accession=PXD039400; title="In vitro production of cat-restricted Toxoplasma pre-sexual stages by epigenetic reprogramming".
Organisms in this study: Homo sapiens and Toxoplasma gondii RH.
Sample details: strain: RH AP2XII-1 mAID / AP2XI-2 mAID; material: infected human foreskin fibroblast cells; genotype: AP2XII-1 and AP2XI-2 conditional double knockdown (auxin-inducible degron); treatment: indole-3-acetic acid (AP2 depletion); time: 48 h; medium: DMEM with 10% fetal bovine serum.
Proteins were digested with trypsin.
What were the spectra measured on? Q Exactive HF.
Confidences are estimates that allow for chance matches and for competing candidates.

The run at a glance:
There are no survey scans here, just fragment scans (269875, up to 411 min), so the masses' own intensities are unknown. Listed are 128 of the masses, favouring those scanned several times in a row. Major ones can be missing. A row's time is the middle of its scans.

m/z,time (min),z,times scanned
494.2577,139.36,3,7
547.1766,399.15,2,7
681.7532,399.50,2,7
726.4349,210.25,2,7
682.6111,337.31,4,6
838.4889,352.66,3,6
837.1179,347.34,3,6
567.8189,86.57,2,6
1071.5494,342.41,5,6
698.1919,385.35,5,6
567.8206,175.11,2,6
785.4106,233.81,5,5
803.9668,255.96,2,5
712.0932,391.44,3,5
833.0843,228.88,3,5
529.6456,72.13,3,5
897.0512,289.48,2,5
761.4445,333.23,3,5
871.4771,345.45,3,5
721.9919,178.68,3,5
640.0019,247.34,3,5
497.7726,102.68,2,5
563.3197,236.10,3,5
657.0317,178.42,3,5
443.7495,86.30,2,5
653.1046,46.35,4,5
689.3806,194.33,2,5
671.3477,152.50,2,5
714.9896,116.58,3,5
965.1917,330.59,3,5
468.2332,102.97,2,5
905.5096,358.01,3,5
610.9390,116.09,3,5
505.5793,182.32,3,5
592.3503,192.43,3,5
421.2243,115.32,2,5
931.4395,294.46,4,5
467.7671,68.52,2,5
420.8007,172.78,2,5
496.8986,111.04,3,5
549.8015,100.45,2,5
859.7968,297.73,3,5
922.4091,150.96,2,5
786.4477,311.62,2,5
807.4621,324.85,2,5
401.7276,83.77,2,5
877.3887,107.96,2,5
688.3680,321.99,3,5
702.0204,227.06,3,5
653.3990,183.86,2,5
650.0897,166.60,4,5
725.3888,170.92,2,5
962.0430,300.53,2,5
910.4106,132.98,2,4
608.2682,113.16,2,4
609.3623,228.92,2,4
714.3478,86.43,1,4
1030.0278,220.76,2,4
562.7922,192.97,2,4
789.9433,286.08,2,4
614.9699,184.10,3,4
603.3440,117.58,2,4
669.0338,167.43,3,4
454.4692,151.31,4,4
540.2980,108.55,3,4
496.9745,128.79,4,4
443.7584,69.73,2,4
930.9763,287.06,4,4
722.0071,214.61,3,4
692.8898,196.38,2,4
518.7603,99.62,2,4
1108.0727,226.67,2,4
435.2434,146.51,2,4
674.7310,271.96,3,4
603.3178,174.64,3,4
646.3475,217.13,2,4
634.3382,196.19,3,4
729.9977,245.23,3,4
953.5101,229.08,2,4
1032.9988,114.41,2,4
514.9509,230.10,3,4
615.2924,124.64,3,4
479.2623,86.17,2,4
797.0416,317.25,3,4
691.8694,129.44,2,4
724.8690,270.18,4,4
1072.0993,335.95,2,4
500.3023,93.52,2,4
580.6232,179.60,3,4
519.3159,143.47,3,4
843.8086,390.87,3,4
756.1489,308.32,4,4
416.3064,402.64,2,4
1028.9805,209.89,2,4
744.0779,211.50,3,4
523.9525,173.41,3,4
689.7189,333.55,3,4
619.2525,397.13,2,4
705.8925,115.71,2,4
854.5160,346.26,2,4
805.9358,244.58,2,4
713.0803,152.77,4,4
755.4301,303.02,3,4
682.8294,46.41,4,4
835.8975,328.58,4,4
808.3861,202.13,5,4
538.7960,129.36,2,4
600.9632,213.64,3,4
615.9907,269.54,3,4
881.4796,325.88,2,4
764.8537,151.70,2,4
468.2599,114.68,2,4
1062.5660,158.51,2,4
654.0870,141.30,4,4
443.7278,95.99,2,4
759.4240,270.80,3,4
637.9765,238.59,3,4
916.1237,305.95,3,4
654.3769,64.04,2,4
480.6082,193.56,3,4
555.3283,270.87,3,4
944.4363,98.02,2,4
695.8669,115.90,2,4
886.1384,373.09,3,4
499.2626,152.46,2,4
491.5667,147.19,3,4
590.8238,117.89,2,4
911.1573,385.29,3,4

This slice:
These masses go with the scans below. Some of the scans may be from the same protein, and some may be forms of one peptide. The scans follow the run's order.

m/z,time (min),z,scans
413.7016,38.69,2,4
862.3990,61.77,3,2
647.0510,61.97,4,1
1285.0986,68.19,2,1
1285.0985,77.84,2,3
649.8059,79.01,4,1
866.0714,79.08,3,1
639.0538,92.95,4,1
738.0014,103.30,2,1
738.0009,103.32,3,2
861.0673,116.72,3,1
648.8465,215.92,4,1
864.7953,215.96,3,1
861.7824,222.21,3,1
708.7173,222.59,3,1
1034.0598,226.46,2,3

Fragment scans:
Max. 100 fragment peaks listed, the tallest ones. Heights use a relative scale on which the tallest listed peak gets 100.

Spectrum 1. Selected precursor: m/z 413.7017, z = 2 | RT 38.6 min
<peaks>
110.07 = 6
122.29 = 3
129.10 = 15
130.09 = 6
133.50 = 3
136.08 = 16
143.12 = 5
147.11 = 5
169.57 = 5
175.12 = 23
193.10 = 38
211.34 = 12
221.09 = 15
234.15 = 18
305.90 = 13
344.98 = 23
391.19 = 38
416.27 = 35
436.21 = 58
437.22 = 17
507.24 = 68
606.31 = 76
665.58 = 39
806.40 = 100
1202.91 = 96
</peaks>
Putative IDs:
* GYVASDSK - 0.99
Fragment ions:
m/z 129.10: y1-H2O
m/z 130.09: y1-NH3
m/z 136.08: Y immonium
m/z 147.11: y1
m/z 193.10: a2
m/z 221.09: b2
m/z 234.15: y2
m/z 436.21: y4
m/z 507.24: y5
m/z 606.31: y6

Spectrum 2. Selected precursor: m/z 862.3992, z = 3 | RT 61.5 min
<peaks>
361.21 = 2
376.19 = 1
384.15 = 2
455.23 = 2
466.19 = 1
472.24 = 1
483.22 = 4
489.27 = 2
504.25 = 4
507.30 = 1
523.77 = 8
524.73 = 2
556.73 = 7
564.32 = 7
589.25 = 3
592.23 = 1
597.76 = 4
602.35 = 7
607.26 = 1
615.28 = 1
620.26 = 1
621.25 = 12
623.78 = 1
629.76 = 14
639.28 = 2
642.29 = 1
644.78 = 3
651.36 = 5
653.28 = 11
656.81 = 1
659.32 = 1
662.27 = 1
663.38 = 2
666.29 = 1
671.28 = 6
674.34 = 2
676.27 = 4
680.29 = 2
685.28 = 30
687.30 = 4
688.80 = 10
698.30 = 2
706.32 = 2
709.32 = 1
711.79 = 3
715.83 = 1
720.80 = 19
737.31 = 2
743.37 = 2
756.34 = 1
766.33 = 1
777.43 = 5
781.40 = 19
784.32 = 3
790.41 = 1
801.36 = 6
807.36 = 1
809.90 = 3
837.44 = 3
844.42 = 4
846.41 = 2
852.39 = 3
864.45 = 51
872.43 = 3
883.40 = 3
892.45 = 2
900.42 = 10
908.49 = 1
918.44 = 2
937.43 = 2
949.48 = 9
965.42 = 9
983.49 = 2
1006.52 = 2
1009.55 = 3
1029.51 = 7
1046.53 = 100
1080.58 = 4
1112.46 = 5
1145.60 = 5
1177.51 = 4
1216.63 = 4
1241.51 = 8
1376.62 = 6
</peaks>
Putative IDs:
* SVEM[Oxidation]HHEVM[Oxidation]EQAVPGDNVGFNVK - 0.99
Fragment ions:
m/z 384.15: int(PGDN)
m/z 483.22: b8^2
m/z 507.30: y4
m/z 523.77: y10^2
m/z 556.73: b9^2
m/z 564.32: y5
m/z 621.25: b10^2
m/z 663.38: y6
m/z 676.27: b11-H2O^2
m/z 685.28: b11^2
m/z 711.79: b12-H2O^2
m/z 720.80: b12^2
m/z 737.31: b6
m/z 777.43: y7
m/z 892.45: y8
m/z 937.43: a8
m/z 949.48: y9
m/z 965.42: b8
m/z 1029.51: y10-NH3
m/z 1046.53: y10
m/z 1112.46: b9
m/z 1145.60: y11
m/z 1216.63: y12

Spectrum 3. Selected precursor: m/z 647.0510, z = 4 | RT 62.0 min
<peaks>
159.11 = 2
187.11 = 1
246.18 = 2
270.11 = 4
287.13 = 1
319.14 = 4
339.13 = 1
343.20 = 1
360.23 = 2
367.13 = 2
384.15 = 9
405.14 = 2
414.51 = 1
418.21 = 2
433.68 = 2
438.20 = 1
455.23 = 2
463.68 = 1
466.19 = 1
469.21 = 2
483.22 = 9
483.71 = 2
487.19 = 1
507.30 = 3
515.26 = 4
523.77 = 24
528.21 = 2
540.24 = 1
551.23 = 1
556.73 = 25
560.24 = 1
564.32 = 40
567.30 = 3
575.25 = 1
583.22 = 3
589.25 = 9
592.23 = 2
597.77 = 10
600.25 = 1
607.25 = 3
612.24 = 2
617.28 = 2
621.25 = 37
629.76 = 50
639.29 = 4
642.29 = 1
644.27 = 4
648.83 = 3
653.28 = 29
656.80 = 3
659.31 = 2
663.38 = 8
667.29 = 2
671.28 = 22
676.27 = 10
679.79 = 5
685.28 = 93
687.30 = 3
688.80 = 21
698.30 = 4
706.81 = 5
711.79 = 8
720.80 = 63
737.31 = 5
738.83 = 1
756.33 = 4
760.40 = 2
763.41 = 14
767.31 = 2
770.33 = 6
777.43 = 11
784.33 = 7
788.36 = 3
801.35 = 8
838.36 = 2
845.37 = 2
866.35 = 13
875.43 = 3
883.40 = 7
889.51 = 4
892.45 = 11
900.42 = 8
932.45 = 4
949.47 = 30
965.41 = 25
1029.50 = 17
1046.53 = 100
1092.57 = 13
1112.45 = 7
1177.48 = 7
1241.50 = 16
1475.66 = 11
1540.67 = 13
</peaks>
Same neutral mass as scan 2, at another charge and at about the same time. Shared peaks include that scan's y4, y5, y6, y7, y8, y9, y10 and y10^2.
Putative IDs:
* SVEM[Oxidation]HHEVM[Oxidation]EQAVPGDNVGFNVK - 0.99
Fragment ions:
m/z 159.11: a2
m/z 187.11: b2
m/z 246.18: y2
m/z 270.11: int(PGD)
m/z 319.14: int(GFN)
m/z 343.20: y3-NH3
m/z 360.23: y3
m/z 384.15: int(PGDN)
m/z 405.14: int(M[Oxidation]EQ)
m/z 414.51: b10^3
m/z 418.21: int(NVGF)
m/z 433.68: b7^2
m/z 483.22: b8^2
m/z 507.30: y4
m/z 515.26: y10-NH3^2
m/z 523.77: y10^2
m/z 540.24: int(PGDNVG)
m/z 556.73: b9^2
m/z 564.32: y5
m/z 600.25: b5
m/z 612.24: b10-H2O^2
m/z 621.25: b10^2
m/z 663.38: y6
m/z 676.27: b11-H2O^2
m/z 685.28: b11^2
m/z 711.79: b12-H2O^2
m/z 720.80: b12^2
m/z 737.31: b6
m/z 760.40: y7-NH3
m/z 770.33: b13^2
m/z 777.43: y7
m/z 838.36: b15-H2O^2
m/z 866.35: b7
m/z 875.43: y8-NH3
m/z 892.45: y8
m/z 932.45: y9-NH3
m/z 949.47: y9
m/z 965.41: b8
m/z 1029.50: y10-NH3
m/z 1046.53: y10
m/z 1112.45: b9
m/z 1241.50: b10
m/z 1475.66: b13-CH4SO

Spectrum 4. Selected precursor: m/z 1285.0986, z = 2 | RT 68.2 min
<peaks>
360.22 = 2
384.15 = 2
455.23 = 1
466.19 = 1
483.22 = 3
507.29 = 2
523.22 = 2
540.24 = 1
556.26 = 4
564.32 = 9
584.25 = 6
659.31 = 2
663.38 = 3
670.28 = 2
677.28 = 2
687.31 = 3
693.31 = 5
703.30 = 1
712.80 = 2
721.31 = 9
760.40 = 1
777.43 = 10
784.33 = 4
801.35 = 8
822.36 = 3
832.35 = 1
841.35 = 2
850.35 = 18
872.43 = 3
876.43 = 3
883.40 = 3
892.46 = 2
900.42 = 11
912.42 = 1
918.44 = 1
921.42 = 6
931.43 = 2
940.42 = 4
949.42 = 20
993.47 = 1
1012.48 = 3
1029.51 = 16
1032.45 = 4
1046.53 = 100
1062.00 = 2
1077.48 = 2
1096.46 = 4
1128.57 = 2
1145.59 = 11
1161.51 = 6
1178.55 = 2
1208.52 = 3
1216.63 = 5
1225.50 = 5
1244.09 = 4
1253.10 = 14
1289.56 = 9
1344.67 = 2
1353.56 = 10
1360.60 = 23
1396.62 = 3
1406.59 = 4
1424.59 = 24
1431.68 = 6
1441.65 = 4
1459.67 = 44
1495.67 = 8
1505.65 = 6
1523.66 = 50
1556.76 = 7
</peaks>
Compared with scan 3, the neutral mass is about 15.99 Da lighter. The peaks in common include that scan's y3, y4, y5, y6, y7, y8 and y10. Shifted by that mass: scan 3's b5 to 584.25, b6 to 721.31, b7 to 850.35, b8 to 949.42, b9 to 1096.46.
Putative IDs:
* SVEMHHEVM[Oxidation]EQAVPGDNVGFNVK - 0.99
Fragment ions:
m/z 360.22: y3
m/z 384.15: int(PGDN)
m/z 483.22: int(PGDNV)
m/z 507.29: y4
m/z 540.24: int(PGDNVG)
m/z 556.26: a5
m/z 564.32: y5
m/z 584.25: b5
m/z 663.38: y6
m/z 677.28: b11^2
m/z 693.31: a6
m/z 703.30: b6-H2O
m/z 712.80: b12^2
m/z 721.31: b6
m/z 760.40: y7-NH3
m/z 777.43: y7
m/z 822.36: a7
m/z 832.35: b7-H2O
m/z 850.35: b7
m/z 892.46: y8
m/z 921.42: a8
m/z 949.42: b8
m/z 993.47: y18^2
m/z 1029.51: y10-NH3
m/z 1032.45: b9-CH4SO
m/z 1046.53: y10
m/z 1062.00: y19^2
m/z 1096.46: b9
m/z 1128.57: y11-NH3
m/z 1145.59: y11
m/z 1161.51: b10-CH4SO
m/z 1216.63: y12
m/z 1225.50: b10
m/z 1253.10: parent-CH4SO^2
m/z 1289.56: b11-CH4SO
m/z 1353.56: b11
m/z 1360.60: b12-CH4SO
m/z 1406.59: b12-H2O
m/z 1424.59: b12
m/z 1459.67: b13-CH4SO
m/z 1495.67: a13
m/z 1505.65: b13-H2O
m/z 1523.66: b13

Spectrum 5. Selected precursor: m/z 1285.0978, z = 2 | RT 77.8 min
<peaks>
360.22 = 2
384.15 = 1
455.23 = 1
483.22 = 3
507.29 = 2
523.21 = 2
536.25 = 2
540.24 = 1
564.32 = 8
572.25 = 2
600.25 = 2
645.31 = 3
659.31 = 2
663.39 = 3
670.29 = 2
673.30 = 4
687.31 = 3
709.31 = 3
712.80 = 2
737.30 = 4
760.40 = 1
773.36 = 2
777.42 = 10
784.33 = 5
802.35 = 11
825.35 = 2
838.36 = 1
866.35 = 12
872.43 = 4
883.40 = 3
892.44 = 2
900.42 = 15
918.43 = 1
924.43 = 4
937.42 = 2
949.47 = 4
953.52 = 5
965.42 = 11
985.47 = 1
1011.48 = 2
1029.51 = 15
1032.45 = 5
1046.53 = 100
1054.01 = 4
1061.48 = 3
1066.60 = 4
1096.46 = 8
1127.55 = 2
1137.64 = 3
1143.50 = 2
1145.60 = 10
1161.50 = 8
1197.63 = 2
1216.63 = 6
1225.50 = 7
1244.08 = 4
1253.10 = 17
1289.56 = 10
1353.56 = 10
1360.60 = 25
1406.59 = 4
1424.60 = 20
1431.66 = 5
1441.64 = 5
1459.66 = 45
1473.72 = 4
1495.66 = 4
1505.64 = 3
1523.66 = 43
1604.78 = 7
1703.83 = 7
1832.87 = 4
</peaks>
The same precursor as scan 4, but 10 min later. A modification may sit on another residue here, which would move the fragments between the two sites. The peaks in common include scan 4's y4, y5, y6, y7, y8, y10, y11 and y12.
Putative IDs:
* SVEM[Oxidation]HHEVMEQAVPGDNVGFNVK - 0.99
Fragment ions:
m/z 360.22: y3
m/z 384.15: int(PGDN)
m/z 483.22: int(PGDNV)
m/z 507.29: y4
m/z 536.25: b5-CH4SO
m/z 540.24: int(PGDNVG)
m/z 564.32: y5
m/z 572.25: a5
m/z 600.25: b5
m/z 663.39: y6
m/z 673.30: b6-CH4SO
m/z 709.31: a6
m/z 712.80: b12^2
m/z 737.30: b6
m/z 760.40: y7-NH3
m/z 777.42: y7
m/z 802.35: b14-NH3^2
m/z 838.36: a7
m/z 866.35: b7
m/z 892.44: y8
m/z 937.42: a8
m/z 949.47: y9
m/z 965.42: b8
m/z 985.47: y18^2
m/z 1029.51: y10-NH3
m/z 1032.45: b9-CH4SO
m/z 1046.53: y10
m/z 1054.01: y19^2
m/z 1096.46: b9
m/z 1145.60: y11
m/z 1161.50: b10-CH4SO
m/z 1216.63: y12
m/z 1225.50: b10
m/z 1253.10: parent-CH4SO^2
m/z 1289.56: b11-CH4SO
m/z 1353.56: b11
m/z 1360.60: b12-CH4SO
m/z 1406.59: b12-H2O
m/z 1424.60: b12
m/z 1459.66: b13-CH4SO
m/z 1473.72: y14
m/z 1495.66: a13
m/z 1505.64: b13-H2O
m/z 1523.66: b13
m/z 1604.78: y15
m/z 1703.83: y16
m/z 1832.87: y17

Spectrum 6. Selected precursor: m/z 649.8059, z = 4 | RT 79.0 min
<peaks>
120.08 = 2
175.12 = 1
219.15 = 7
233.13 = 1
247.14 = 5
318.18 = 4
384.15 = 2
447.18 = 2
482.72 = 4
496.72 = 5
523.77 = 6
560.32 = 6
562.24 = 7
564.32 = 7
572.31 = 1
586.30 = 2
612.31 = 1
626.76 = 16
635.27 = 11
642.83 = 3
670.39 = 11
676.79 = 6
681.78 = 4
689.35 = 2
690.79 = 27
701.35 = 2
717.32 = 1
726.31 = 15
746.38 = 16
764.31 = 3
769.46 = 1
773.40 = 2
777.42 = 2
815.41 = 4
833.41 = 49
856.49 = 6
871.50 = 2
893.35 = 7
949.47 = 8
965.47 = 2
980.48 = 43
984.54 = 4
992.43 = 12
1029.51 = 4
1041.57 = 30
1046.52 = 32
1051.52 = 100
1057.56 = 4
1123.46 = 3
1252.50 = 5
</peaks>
Against scan 2, the neutral mass is about 11.02 Da heavier. The peaks in common include that scan's y5, y7, y9, y10 and y10^2. Moved by the same mass, divided by the ion's charge: scan 2's b9 to 1123.46, b9^2 to 562.24, b10^2 to 626.76, b11^2 to 690.79, b12^2 to 726.31.
Putative IDs:
* [Carbamyl]-SVEMHHEVMEQAVPGDNVGFNVK - 0.75
Fragment ions:
m/z 120.08: F immonium
m/z 384.15: int(PGDN)
m/z 447.18: b7^2
m/z 496.72: b8^2
m/z 523.77: y10^2
m/z 562.24: b9^2
m/z 564.32: y5
m/z 626.76: b10^2
m/z 681.78: b11-H2O^2
m/z 690.79: b11^2
m/z 726.31: b12^2
m/z 764.31: b6
m/z 777.42: y7
m/z 893.35: b7
m/z 949.47: y9
m/z 992.43: b8
m/z 1029.51: y10-NH3
m/z 1046.52: y10
m/z 1123.46: b9
m/z 1252.50: b10

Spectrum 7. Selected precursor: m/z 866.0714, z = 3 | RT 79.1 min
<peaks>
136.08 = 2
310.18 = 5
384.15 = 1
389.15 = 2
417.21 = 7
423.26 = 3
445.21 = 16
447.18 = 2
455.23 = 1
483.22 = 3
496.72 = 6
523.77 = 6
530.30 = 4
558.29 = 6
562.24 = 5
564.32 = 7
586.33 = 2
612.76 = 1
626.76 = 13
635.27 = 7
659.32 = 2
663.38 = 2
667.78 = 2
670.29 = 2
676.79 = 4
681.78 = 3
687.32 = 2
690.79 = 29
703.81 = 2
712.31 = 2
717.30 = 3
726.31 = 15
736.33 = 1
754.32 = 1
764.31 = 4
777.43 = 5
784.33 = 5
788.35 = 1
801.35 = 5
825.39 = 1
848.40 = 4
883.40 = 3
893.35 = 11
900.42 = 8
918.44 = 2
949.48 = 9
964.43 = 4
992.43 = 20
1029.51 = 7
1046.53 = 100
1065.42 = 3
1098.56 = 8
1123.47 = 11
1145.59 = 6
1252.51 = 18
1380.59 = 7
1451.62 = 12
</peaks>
Against scan 2, this peptide measures about 11.02 Da heavier. Recurring here: scan 2's y5, y6, y7, y9, y10 and y10^2. Moved by the same mass, divided by the ion's charge: scan 2's b9 to 1123.47, b9^2 to 562.24, b10^2 to 626.76, b11^2 to 690.79, b12^2 to 726.31.
Putative IDs:
* [Carbamyl]-SVEMHHEVMEQAVPGDNVGFNVK - 0.85
Fragment ions:
m/z 384.15: int(PGDN)
m/z 389.15: int(MEQ)
m/z 447.18: b7^2
m/z 483.22: int(PGDNV)
m/z 496.72: b8^2
m/z 523.77: y10^2
m/z 562.24: b9^2
m/z 564.32: y5
m/z 626.76: b10^2
m/z 663.38: y6
m/z 681.78: b11-H2O^2
m/z 690.79: b11^2
m/z 717.30: b12-H2O^2
m/z 726.31: b12^2
m/z 764.31: b6
m/z 777.43: y7
m/z 893.35: b7
m/z 949.48: y9
m/z 964.43: a8
m/z 992.43: b8
m/z 1029.51: y10-NH3
m/z 1046.53: y10
m/z 1123.47: b9
m/z 1252.51: b10

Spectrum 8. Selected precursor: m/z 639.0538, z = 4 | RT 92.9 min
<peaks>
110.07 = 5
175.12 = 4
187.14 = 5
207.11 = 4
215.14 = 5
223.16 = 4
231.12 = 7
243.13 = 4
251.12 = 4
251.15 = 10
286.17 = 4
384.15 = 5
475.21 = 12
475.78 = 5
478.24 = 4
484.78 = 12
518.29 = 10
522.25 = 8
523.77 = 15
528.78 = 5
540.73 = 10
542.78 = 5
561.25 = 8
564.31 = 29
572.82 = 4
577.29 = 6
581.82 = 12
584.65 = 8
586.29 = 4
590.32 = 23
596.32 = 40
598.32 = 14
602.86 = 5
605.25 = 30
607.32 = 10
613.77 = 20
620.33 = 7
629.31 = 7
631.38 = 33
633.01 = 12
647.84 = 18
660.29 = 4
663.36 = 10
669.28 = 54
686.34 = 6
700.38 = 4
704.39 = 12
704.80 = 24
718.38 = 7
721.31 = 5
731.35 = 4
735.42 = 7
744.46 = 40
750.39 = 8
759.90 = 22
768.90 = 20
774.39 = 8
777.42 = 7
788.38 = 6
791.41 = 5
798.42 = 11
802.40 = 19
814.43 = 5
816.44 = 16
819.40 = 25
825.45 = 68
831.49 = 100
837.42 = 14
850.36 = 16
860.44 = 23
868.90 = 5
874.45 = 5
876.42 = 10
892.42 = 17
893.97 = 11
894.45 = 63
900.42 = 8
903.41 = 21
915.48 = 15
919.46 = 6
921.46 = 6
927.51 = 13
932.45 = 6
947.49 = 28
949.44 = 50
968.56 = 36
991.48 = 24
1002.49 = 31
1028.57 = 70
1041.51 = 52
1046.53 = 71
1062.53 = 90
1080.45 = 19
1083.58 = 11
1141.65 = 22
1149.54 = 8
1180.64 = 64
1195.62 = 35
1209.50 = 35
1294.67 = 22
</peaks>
Relative to scan 5, this peptide measures about 15.99 Da lighter. Recurring here: that scan's y5, y7 and y10. Moved by the same mass, divided by the ion's charge: scan 5's b6 to 721.31, b7 to 850.36, b9 to 1080.45, b10 to 1209.50, b12^2 to 704.80.
Putative IDs:
* SVEMHHEVMEQAVPGDNVGFNVK - 0.90
Fragment ions:
m/z 110.07: H immonium
m/z 384.15: int(PGDN)
m/z 475.21: b8^2
m/z 523.77: y10^2
m/z 540.73: b9^2
m/z 564.31: y5
m/z 605.25: b10^2
m/z 660.29: b11-H2O^2
m/z 669.28: b11^2
m/z 704.80: b12^2
m/z 721.31: b6
m/z 777.42: y7
m/z 850.36: b7
m/z 874.45: y8-H2O
m/z 932.45: y9-NH3
m/z 1046.53: y10
m/z 1080.45: b9
m/z 1209.50: b10

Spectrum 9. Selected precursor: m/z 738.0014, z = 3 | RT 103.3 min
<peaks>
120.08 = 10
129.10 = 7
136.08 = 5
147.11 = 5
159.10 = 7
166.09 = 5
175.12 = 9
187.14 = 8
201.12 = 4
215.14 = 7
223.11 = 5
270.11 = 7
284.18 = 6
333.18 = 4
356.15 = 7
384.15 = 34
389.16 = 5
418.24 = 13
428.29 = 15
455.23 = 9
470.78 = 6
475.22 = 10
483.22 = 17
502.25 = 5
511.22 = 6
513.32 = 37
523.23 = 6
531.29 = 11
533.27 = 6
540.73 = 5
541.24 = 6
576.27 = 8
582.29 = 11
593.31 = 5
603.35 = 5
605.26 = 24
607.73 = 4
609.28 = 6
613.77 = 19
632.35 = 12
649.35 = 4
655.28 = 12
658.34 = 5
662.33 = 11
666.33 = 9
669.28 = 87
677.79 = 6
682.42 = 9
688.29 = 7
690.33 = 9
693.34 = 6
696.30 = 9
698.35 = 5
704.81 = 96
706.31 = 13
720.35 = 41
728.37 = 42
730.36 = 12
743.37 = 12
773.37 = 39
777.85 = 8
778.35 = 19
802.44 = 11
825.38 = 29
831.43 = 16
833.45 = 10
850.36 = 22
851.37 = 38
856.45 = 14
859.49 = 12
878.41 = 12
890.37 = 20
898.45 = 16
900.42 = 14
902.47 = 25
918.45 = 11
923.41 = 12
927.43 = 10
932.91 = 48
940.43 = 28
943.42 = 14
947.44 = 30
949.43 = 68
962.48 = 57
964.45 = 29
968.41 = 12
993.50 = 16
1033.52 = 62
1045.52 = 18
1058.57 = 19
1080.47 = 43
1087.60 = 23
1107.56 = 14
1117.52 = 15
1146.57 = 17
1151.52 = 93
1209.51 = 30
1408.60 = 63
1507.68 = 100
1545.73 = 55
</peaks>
Compared with scan 8, the neutral mass is about 341.20 Da lighter. Shared peaks include scan 8's b7, b8^2, b9, b9^2, b10, b10^2, b11^2 and b12^2. Moved by the same mass: that scan's y5 to 223.11 (y2 here).
Putative IDs:
* SVEMHHEVMEQAVPGDNVGF - 0.90
Fragment ions:
m/z 120.08: F immonium
m/z 166.09: y1
m/z 223.11: y2
m/z 270.11: int(PGD)
m/z 384.15: int(PGDN)
m/z 475.22: b8^2
m/z 483.22: int(PGDNV)
m/z 540.73: b9^2
m/z 605.26: b10^2
m/z 669.28: b11^2
m/z 688.29: y7-NH3
m/z 696.30: b12-NH3^2
m/z 704.81: b12^2
m/z 850.36: b7
m/z 949.43: b8
m/z 1080.47: b9
m/z 1209.51: b10
m/z 1408.60: b12
m/z 1507.68: b13

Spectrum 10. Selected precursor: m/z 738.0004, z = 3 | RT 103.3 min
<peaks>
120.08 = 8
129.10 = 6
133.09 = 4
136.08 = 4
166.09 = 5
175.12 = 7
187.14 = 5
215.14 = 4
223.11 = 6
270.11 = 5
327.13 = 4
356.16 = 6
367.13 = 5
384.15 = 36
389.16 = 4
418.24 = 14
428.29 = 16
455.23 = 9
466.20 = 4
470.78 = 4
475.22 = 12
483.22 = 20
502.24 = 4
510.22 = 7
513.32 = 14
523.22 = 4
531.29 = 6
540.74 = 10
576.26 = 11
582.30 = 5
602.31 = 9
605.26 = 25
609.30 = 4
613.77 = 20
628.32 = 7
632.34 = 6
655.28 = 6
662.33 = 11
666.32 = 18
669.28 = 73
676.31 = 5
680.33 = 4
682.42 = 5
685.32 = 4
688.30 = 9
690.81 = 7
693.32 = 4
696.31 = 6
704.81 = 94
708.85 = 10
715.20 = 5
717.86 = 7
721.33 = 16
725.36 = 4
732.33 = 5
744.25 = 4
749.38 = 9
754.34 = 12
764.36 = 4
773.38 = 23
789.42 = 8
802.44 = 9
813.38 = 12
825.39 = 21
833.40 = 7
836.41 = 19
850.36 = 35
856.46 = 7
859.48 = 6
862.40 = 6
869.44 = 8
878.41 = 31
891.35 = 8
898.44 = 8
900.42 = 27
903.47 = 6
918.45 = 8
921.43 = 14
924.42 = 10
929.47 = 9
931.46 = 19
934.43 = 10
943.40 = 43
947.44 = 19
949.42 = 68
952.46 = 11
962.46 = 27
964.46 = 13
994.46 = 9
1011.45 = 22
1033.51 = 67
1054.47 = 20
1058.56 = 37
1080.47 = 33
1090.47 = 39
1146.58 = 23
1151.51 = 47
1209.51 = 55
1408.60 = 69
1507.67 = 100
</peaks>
The same precursor as scan 9 and at about the same time. The peaks in common include that scan's b10, b10^2, b11^2, b12, b12^2, b13, y1 and y2.
Putative IDs:
* SVEMHHEVMEQAVPGDNVGF - 0.90
Fragment ions:
m/z 120.08: F immonium
m/z 166.09: y1
m/z 223.11: y2
m/z 270.11: int(PGD)
m/z 384.15: int(PGDN)
m/z 475.22: b8^2
m/z 483.22: int(PGDNV)
m/z 540.74: b9^2
m/z 605.26: b10^2
m/z 669.28: b11^2
m/z 688.30: y7-NH3
m/z 704.81: b12^2
m/z 732.33: parent-NH3^3
m/z 754.34: b13^2
m/z 850.36: b7
m/z 921.43: a8
m/z 949.42: b8
m/z 1054.47: y19-NH3^2
m/z 1080.47: b9
m/z 1209.51: b10
m/z 1408.60: b12
m/z 1507.67: b13

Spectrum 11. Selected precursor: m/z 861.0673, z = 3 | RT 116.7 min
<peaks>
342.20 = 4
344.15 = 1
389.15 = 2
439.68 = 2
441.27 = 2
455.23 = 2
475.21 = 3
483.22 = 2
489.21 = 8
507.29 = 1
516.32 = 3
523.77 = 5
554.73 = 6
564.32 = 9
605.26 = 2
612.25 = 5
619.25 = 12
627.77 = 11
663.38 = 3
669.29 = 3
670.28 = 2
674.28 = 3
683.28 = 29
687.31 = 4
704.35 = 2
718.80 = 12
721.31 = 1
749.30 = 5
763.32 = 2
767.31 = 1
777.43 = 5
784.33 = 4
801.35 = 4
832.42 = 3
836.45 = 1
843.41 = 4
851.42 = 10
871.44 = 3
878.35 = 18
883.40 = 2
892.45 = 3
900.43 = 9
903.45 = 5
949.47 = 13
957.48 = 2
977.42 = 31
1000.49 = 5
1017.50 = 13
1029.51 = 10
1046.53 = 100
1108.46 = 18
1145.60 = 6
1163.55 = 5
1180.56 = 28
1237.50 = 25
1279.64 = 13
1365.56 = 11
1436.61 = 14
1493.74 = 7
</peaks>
Against scan 8, this peptide measures about 27.99 Da heavier. The peaks in common include that scan's y5, y7, y10 and y10^2. Shifted by that mass, divided by the ion's charge: that scan's b6 to 749.30, b7 to 878.35, b8^2 to 489.21, b9 to 1108.46, b9^2 to 554.73.
Putative IDs:
* [Formyl]-SVEMHHEVMEQAVPGDNVGFNVK - 0.85
Fragment ions:
m/z 344.15: b3
m/z 389.15: int(MEQ)
m/z 439.68: b7^2
m/z 483.22: int(PGDNV)
m/z 489.21: b8^2
m/z 507.29: y4
m/z 523.77: y10^2
m/z 554.73: b9^2
m/z 564.32: y5
m/z 612.25: b5
m/z 619.25: b10^2
m/z 663.38: y6
m/z 674.28: b11-H2O^2
m/z 683.28: b11^2
m/z 718.80: b12^2
m/z 721.31: a6
m/z 749.30: b6
m/z 777.43: y7
m/z 843.41: y16-H2O^2
m/z 878.35: b7
m/z 892.45: y8
m/z 949.47: y9
m/z 977.42: b8
m/z 1029.51: y10-NH3
m/z 1046.53: y10
m/z 1108.46: b9
m/z 1145.60: y11
m/z 1237.50: b10
m/z 1365.56: b11
m/z 1436.61: b12

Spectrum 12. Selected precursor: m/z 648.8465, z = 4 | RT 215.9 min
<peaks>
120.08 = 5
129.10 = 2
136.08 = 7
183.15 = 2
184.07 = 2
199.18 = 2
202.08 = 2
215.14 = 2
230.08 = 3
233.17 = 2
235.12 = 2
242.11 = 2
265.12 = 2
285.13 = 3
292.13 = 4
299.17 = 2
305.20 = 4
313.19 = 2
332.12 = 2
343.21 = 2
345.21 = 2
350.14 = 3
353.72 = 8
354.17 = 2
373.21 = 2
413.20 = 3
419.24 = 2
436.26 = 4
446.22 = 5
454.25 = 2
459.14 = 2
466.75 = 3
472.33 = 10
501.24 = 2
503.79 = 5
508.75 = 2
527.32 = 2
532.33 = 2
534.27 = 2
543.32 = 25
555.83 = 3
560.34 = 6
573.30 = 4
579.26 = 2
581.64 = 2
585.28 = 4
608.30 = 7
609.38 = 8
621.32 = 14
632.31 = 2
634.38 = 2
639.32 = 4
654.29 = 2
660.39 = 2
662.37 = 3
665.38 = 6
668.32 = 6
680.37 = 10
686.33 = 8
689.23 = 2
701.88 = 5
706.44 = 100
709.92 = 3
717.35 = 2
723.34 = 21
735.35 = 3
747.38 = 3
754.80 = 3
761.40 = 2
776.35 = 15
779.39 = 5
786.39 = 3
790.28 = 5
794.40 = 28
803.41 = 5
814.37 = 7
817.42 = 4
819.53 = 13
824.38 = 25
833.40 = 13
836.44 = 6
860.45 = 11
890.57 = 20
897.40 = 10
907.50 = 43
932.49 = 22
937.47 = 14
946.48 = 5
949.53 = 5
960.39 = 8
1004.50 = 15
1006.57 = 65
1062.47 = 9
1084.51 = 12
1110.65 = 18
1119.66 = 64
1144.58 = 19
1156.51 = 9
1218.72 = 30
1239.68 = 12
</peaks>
Putative IDs:
* NDPAKGC[Carbamidomethyl]ATFLAQVIVLNHPGEIK - 0.90
Fragment ions:
m/z 120.08: F immonium
m/z 129.10: y1-H2O
m/z 202.08: a2
m/z 230.08: b2
m/z 299.17: int(AQV)
m/z 313.19: int(LAQ)
m/z 454.25: y8^2
m/z 503.79: y9^2
m/z 543.32: y5
m/z 560.34: y10^2
m/z 585.28: int(PAKGC[Carbamidomethyl]A)
m/z 662.37: y6-H2O
m/z 665.38: y12-NH3^2
m/z 680.37: y6
m/z 814.37: b8
m/z 897.40: b9-H2O
m/z 907.50: y8
m/z 1006.57: y9
m/z 1062.47: b10
m/z 1119.66: y10
m/z 1218.72: y11
m/z 1239.68: y23^2

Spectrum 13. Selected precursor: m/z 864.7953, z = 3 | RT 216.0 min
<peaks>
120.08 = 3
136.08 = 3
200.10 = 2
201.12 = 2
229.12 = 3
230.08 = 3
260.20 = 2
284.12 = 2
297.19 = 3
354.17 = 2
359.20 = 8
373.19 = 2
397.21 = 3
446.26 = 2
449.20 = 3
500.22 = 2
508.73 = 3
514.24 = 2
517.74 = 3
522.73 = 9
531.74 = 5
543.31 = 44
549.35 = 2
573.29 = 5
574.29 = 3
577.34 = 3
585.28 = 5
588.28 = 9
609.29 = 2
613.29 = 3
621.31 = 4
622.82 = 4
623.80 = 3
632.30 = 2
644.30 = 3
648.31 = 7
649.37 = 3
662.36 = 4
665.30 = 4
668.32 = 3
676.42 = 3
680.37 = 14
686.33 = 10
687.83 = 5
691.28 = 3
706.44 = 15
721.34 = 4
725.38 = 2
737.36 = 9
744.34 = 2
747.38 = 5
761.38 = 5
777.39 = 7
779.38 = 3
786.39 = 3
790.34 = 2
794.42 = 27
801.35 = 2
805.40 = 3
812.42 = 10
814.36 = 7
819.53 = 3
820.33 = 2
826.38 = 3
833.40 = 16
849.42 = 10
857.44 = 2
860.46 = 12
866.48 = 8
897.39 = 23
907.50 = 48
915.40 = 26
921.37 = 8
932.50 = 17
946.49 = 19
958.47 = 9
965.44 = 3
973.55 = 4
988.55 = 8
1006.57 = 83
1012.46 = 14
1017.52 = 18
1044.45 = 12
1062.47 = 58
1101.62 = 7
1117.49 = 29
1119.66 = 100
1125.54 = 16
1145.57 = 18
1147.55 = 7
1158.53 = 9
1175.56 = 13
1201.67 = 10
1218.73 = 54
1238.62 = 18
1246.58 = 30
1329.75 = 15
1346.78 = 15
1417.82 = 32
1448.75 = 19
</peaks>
Same neutral mass as scan 12, at another charge and at about the same time. The peaks in common include that scan's b8, b10, y5, y6, y8, y9, y10 and y11.
Putative IDs:
* NDPAKGC[Carbamidomethyl]ATFLAQVIVLNHPGEIK - 0.99
Fragment ions:
m/z 120.08: F immonium
m/z 200.10: int(AQ)
m/z 230.08: b2
m/z 260.20: y2
m/z 284.12: int(DPA)
m/z 297.19: int(PAK)
m/z 397.21: int(PGEI)
m/z 446.26: y4
m/z 449.20: b9-H2O^2
m/z 522.73: b10-H2O^2
m/z 531.74: b10^2
m/z 543.31: y5
m/z 585.28: int(PAKGC[Carbamidomethyl]A)
m/z 588.28: b11^2
m/z 623.80: b12^2
m/z 662.36: y6-H2O
m/z 680.37: y6
m/z 687.83: b13^2
m/z 737.36: b14^2
m/z 777.39: y7-NH3
m/z 794.42: y7
m/z 814.36: b8
m/z 897.39: b9-H2O
m/z 907.50: y8
m/z 915.40: b9
m/z 988.55: y9-H2O
m/z 1006.57: y9
m/z 1044.45: b10-H2O
m/z 1062.47: b10
m/z 1119.66: y10
m/z 1147.55: a11
m/z 1158.53: b11-NH3
m/z 1175.56: b11
m/z 1218.73: y11
m/z 1246.58: b12
m/z 1329.75: y12-NH3
m/z 1346.78: y12
m/z 1417.82: y13

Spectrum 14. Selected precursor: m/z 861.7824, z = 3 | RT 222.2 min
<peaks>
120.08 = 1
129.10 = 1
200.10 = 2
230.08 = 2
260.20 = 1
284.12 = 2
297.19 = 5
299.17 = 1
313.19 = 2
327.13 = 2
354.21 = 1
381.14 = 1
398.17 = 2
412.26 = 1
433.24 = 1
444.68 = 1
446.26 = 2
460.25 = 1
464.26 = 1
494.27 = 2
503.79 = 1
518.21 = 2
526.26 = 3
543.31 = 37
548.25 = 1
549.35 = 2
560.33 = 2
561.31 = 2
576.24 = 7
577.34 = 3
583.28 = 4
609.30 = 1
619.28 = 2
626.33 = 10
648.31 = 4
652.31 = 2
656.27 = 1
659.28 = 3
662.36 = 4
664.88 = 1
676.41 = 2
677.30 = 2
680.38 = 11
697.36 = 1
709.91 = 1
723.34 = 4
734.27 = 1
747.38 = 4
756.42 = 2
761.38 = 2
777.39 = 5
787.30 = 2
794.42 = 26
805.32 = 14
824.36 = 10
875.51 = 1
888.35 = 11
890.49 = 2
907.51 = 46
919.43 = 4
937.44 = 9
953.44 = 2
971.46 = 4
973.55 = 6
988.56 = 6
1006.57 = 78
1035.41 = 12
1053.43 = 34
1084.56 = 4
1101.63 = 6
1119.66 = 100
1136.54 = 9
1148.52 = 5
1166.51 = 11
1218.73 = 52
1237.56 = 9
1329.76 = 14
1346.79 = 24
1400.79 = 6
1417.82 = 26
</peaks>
Relative to scan 12, the neutral mass is about 9.03 Da lighter. Shared peaks include that scan's y5, y6, y8, y9, y9^2, y10, y10^2 and y11. Shifted by that mass: scan 12's b8 to 805.32, b10 to 1053.43.
Putative IDs:
* NDPAKGC[Trioxidation]ATFLAQVIVLNHPGEIK - 0.90
Fragment ions:
m/z 120.08: F immonium
m/z 129.10: y1-H2O
m/z 200.10: int(AQ)
m/z 230.08: b2
m/z 260.20: y2
m/z 284.12: int(DPA)
m/z 297.19: int(PAK)
m/z 299.17: int(AQV)
m/z 313.19: int(LAQ)
m/z 327.13: b3
m/z 354.21: int(PAKG)
m/z 381.14: b4-NH3
m/z 398.17: b4
m/z 433.24: int(ATFL)
m/z 444.68: b9-H2O^2
m/z 446.26: y4
m/z 460.25: int(FLAQ)
m/z 503.79: y9^2
m/z 518.21: b10-H2O^2
m/z 526.26: b5
m/z 543.31: y5
m/z 560.33: y10^2
m/z 576.24: int(PAKGC[Trioxidation]A)
m/z 583.28: b6
m/z 619.28: b12^2
m/z 662.36: y6-H2O
m/z 664.88: y12-H2O^2
m/z 680.38: y6
m/z 734.27: b7
m/z 777.39: y7-NH3
m/z 787.30: b8-H2O
m/z 794.42: y7
m/z 805.32: b8
m/z 888.35: b9-H2O
m/z 890.49: y8-NH3
m/z 907.51: y8
m/z 988.56: y9-H2O
m/z 1006.57: y9
m/z 1035.41: b10-H2O
m/z 1053.43: b10
m/z 1084.56: y20-H2O^2
m/z 1101.63: y10-H2O
m/z 1119.66: y10
m/z 1148.52: b11-H2O
m/z 1166.51: b11
m/z 1218.73: y11
m/z 1237.56: b12
m/z 1329.76: y12-NH3
m/z 1346.79: y12
m/z 1400.79: y13-NH3
m/z 1417.82: y13

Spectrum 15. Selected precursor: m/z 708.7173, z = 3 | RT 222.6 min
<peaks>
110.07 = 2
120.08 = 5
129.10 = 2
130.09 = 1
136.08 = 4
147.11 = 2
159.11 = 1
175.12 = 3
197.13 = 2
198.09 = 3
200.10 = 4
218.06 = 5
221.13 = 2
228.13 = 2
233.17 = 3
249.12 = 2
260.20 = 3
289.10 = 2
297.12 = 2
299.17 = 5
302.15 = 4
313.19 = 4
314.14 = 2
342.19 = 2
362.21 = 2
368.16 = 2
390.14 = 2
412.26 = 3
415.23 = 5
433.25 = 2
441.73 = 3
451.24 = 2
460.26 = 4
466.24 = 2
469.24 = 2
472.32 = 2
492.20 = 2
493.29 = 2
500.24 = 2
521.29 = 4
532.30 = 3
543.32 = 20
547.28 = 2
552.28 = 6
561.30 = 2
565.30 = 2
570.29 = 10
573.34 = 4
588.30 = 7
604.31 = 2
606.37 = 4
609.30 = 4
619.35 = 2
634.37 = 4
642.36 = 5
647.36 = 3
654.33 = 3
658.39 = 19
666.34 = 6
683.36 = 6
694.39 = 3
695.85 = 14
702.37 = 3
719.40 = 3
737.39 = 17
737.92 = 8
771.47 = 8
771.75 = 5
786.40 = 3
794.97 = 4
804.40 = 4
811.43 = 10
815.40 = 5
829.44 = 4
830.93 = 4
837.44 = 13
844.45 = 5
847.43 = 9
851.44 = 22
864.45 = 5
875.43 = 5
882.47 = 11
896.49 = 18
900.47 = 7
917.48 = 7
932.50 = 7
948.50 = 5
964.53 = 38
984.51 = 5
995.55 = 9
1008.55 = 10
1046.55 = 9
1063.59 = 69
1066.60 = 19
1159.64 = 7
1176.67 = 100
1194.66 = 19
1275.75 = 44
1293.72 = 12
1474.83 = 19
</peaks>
Putative IDs:
* GC[Carbamidomethyl]ATFLAQVIVLNH[Carbamidomethyl]PGEIK - 0.75
Fragment ions:
m/z 110.07: H immonium
m/z 120.08: F immonium
m/z 129.10: y1-H2O
m/z 130.09: y1-NH3
m/z 147.11: y1
m/z 200.10: int(AQ)
m/z 218.06: b2
m/z 221.13: int(TF-CO)
m/z 228.13: int(QV)
m/z 249.12: int(TF)
m/z 260.20: y2
m/z 289.10: b3
m/z 299.17: int(AQV)
m/z 313.19: int(LAQ)
m/z 362.21: int(TFL)
m/z 390.14: b4
m/z 412.26: int(LAQV)
m/z 433.25: int(ATFL)
m/z 460.26: int(FLAQ)
m/z 521.29: int(VLNH[Carbamidomethyl])
m/z 532.30: y9^2
m/z 543.32: y5
m/z 719.40: y6-H2O
m/z 737.39: y6
m/z 737.92: y13^2
m/z 830.93: b15-H2O^2
m/z 851.44: y7
m/z 964.53: y8
m/z 1046.55: y9-NH3
m/z 1063.59: y9
m/z 1159.64: y10-NH3
m/z 1176.67: y10
m/z 1275.75: y11
m/z 1474.83: y13

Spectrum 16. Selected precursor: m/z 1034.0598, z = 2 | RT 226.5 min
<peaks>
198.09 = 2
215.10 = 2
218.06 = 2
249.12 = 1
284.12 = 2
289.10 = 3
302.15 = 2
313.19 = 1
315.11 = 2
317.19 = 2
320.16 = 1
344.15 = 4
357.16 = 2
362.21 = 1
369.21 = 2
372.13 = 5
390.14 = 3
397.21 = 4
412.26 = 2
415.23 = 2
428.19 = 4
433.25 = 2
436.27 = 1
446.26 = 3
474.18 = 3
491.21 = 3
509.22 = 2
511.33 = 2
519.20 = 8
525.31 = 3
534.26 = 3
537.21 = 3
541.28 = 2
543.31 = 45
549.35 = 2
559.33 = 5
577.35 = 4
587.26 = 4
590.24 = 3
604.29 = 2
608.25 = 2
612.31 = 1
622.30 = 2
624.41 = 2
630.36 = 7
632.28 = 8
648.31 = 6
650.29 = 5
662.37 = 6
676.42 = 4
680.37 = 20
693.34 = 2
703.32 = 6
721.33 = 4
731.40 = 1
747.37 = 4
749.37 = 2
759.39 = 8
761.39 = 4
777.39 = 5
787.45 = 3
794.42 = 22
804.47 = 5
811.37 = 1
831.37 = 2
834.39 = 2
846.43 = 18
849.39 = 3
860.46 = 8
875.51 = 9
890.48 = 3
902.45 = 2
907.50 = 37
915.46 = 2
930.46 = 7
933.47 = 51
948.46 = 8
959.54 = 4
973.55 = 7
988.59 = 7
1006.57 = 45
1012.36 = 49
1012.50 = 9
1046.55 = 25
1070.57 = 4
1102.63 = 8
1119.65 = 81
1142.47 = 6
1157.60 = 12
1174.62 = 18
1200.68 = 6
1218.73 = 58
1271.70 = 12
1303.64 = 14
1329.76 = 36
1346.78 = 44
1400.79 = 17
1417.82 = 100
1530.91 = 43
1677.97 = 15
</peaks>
Against scan 12, this peptide measures about 525.25 Da lighter. The peaks in common include that scan's y5, y6, y8, y9, y10 and y11. Moved by the same mass: that scan's b10 to 537.21 (b5 here).
Putative IDs:
* GC[Carbamidomethyl]ATFLAQVIVLNHPGEIK - 0.99
Fragment ions:
m/z 218.06: b2
m/z 249.12: int(TF)
m/z 289.10: b3
m/z 302.15: int(ATF-H2O)
m/z 313.19: int(LAQ)
m/z 320.16: int(ATF)
m/z 362.21: int(TFL)
m/z 372.13: b4-H2O
m/z 390.14: b4
m/z 397.21: int(PGEI)
m/z 412.26: int(LAQV)
m/z 433.25: int(ATFL)
m/z 446.26: y4
m/z 509.22: a5
m/z 519.20: b5-H2O
m/z 537.21: b5
m/z 543.31: y5
m/z 622.30: a6
m/z 632.28: b6-H2O
m/z 650.29: b6
m/z 662.37: y6-H2O
m/z 680.37: y6
m/z 693.34: a7
m/z 703.32: b7-H2O
m/z 721.33: b7
m/z 777.39: y7-NH3
m/z 794.42: y7
m/z 849.39: b8
m/z 890.48: y8-NH3
m/z 907.50: y8
m/z 930.46: b9-H2O
m/z 948.46: b9
m/z 1006.57: y9
m/z 1102.63: y10-NH3
m/z 1119.65: y10
m/z 1218.73: y11
m/z 1329.76: y12-NH3
m/z 1346.78: y12
m/z 1400.79: y13-NH3
m/z 1417.82: y13
m/z 1530.91: y14
m/z 1677.97: y15

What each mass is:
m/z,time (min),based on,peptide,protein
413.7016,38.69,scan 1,GYVASDSK,Elongation factor 1-alpha (A0A0F7US18)
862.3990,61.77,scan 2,SVEM[Oxidation]HHEVM[Oxidation]EQAVPGDNVGFNVK,Elongation factor 1-alpha (A0A0F7US18)
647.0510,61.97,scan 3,SVEM[Oxidation]HHEVM[Oxidation]EQAVPGDNVGFNVK,Elongation factor 1-alpha (A0A0F7US18)
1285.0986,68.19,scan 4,SVEMHHEVM[Oxidation]EQAVPGDNVGFNVK,Elongation factor 1-alpha (A0A0F7US18)
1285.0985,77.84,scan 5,SVEM[Oxidation]HHEVMEQAVPGDNVGFNVK,Elongation factor 1-alpha (A0A0F7US18)
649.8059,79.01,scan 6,[Carbamyl]-SVEMHHEVMEQAVPGDNVGFNVK (uncertain),"Elongation factor 1-alpha (A0A0F7US18), if the peptide is right"
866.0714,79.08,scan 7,[Carbamyl]-SVEMHHEVMEQAVPGDNVGFNVK,Elongation factor 1-alpha (A0A0F7US18)
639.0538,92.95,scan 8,SVEMHHEVMEQAVPGDNVGFNVK,Elongation factor 1-alpha (A0A0F7US18)
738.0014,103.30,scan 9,SVEMHHEVMEQAVPGDNVGF,Elongation factor 1-alpha (A0A0F7US18)
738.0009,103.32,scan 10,SVEMHHEVMEQAVPGDNVGF,Elongation factor 1-alpha (A0A0F7US18)
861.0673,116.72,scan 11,[Formyl]-SVEMHHEVMEQAVPGDNVGFNVK,Elongation factor 1-alpha (A0A0F7US18)
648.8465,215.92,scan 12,NDPAKGC[Carbamidomethyl]ATFLAQVIVLNHPGEIK,Elongation factor 1-alpha (A0A0F7US18)
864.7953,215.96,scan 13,NDPAKGC[Carbamidomethyl]ATFLAQVIVLNHPGEIK,Elongation factor 1-alpha (A0A0F7US18)
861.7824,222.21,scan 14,NDPAKGC[Trioxidation]ATFLAQVIVLNHPGEIK,Elongation factor 1-alpha (A0A0F7US18)
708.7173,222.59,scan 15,GC[Carbamidomethyl]ATFLAQVIVLNH[Carbamidomethyl]PGEIK (uncertain),"Elongation factor 1-alpha (A0A0F7US18), if the peptide is right"
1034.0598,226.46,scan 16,GC[Carbamidomethyl]ATFLAQVIVLNHPGEIK,Elongation factor 1-alpha (A0A0F7US18)

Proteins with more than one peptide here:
- Scans 1, 2, 3, 4, 5, 7, 8, 9, 10, 11, 12, 13, 14 and 16: 5 peptides of Elongation factor 1-alpha (BN1205_013060, A0A0F7US18, Toxoplasma gondii). These scans cover residues 277-299 and 309-340 of its 448 residues. Scans 6 and 15 may belong here too.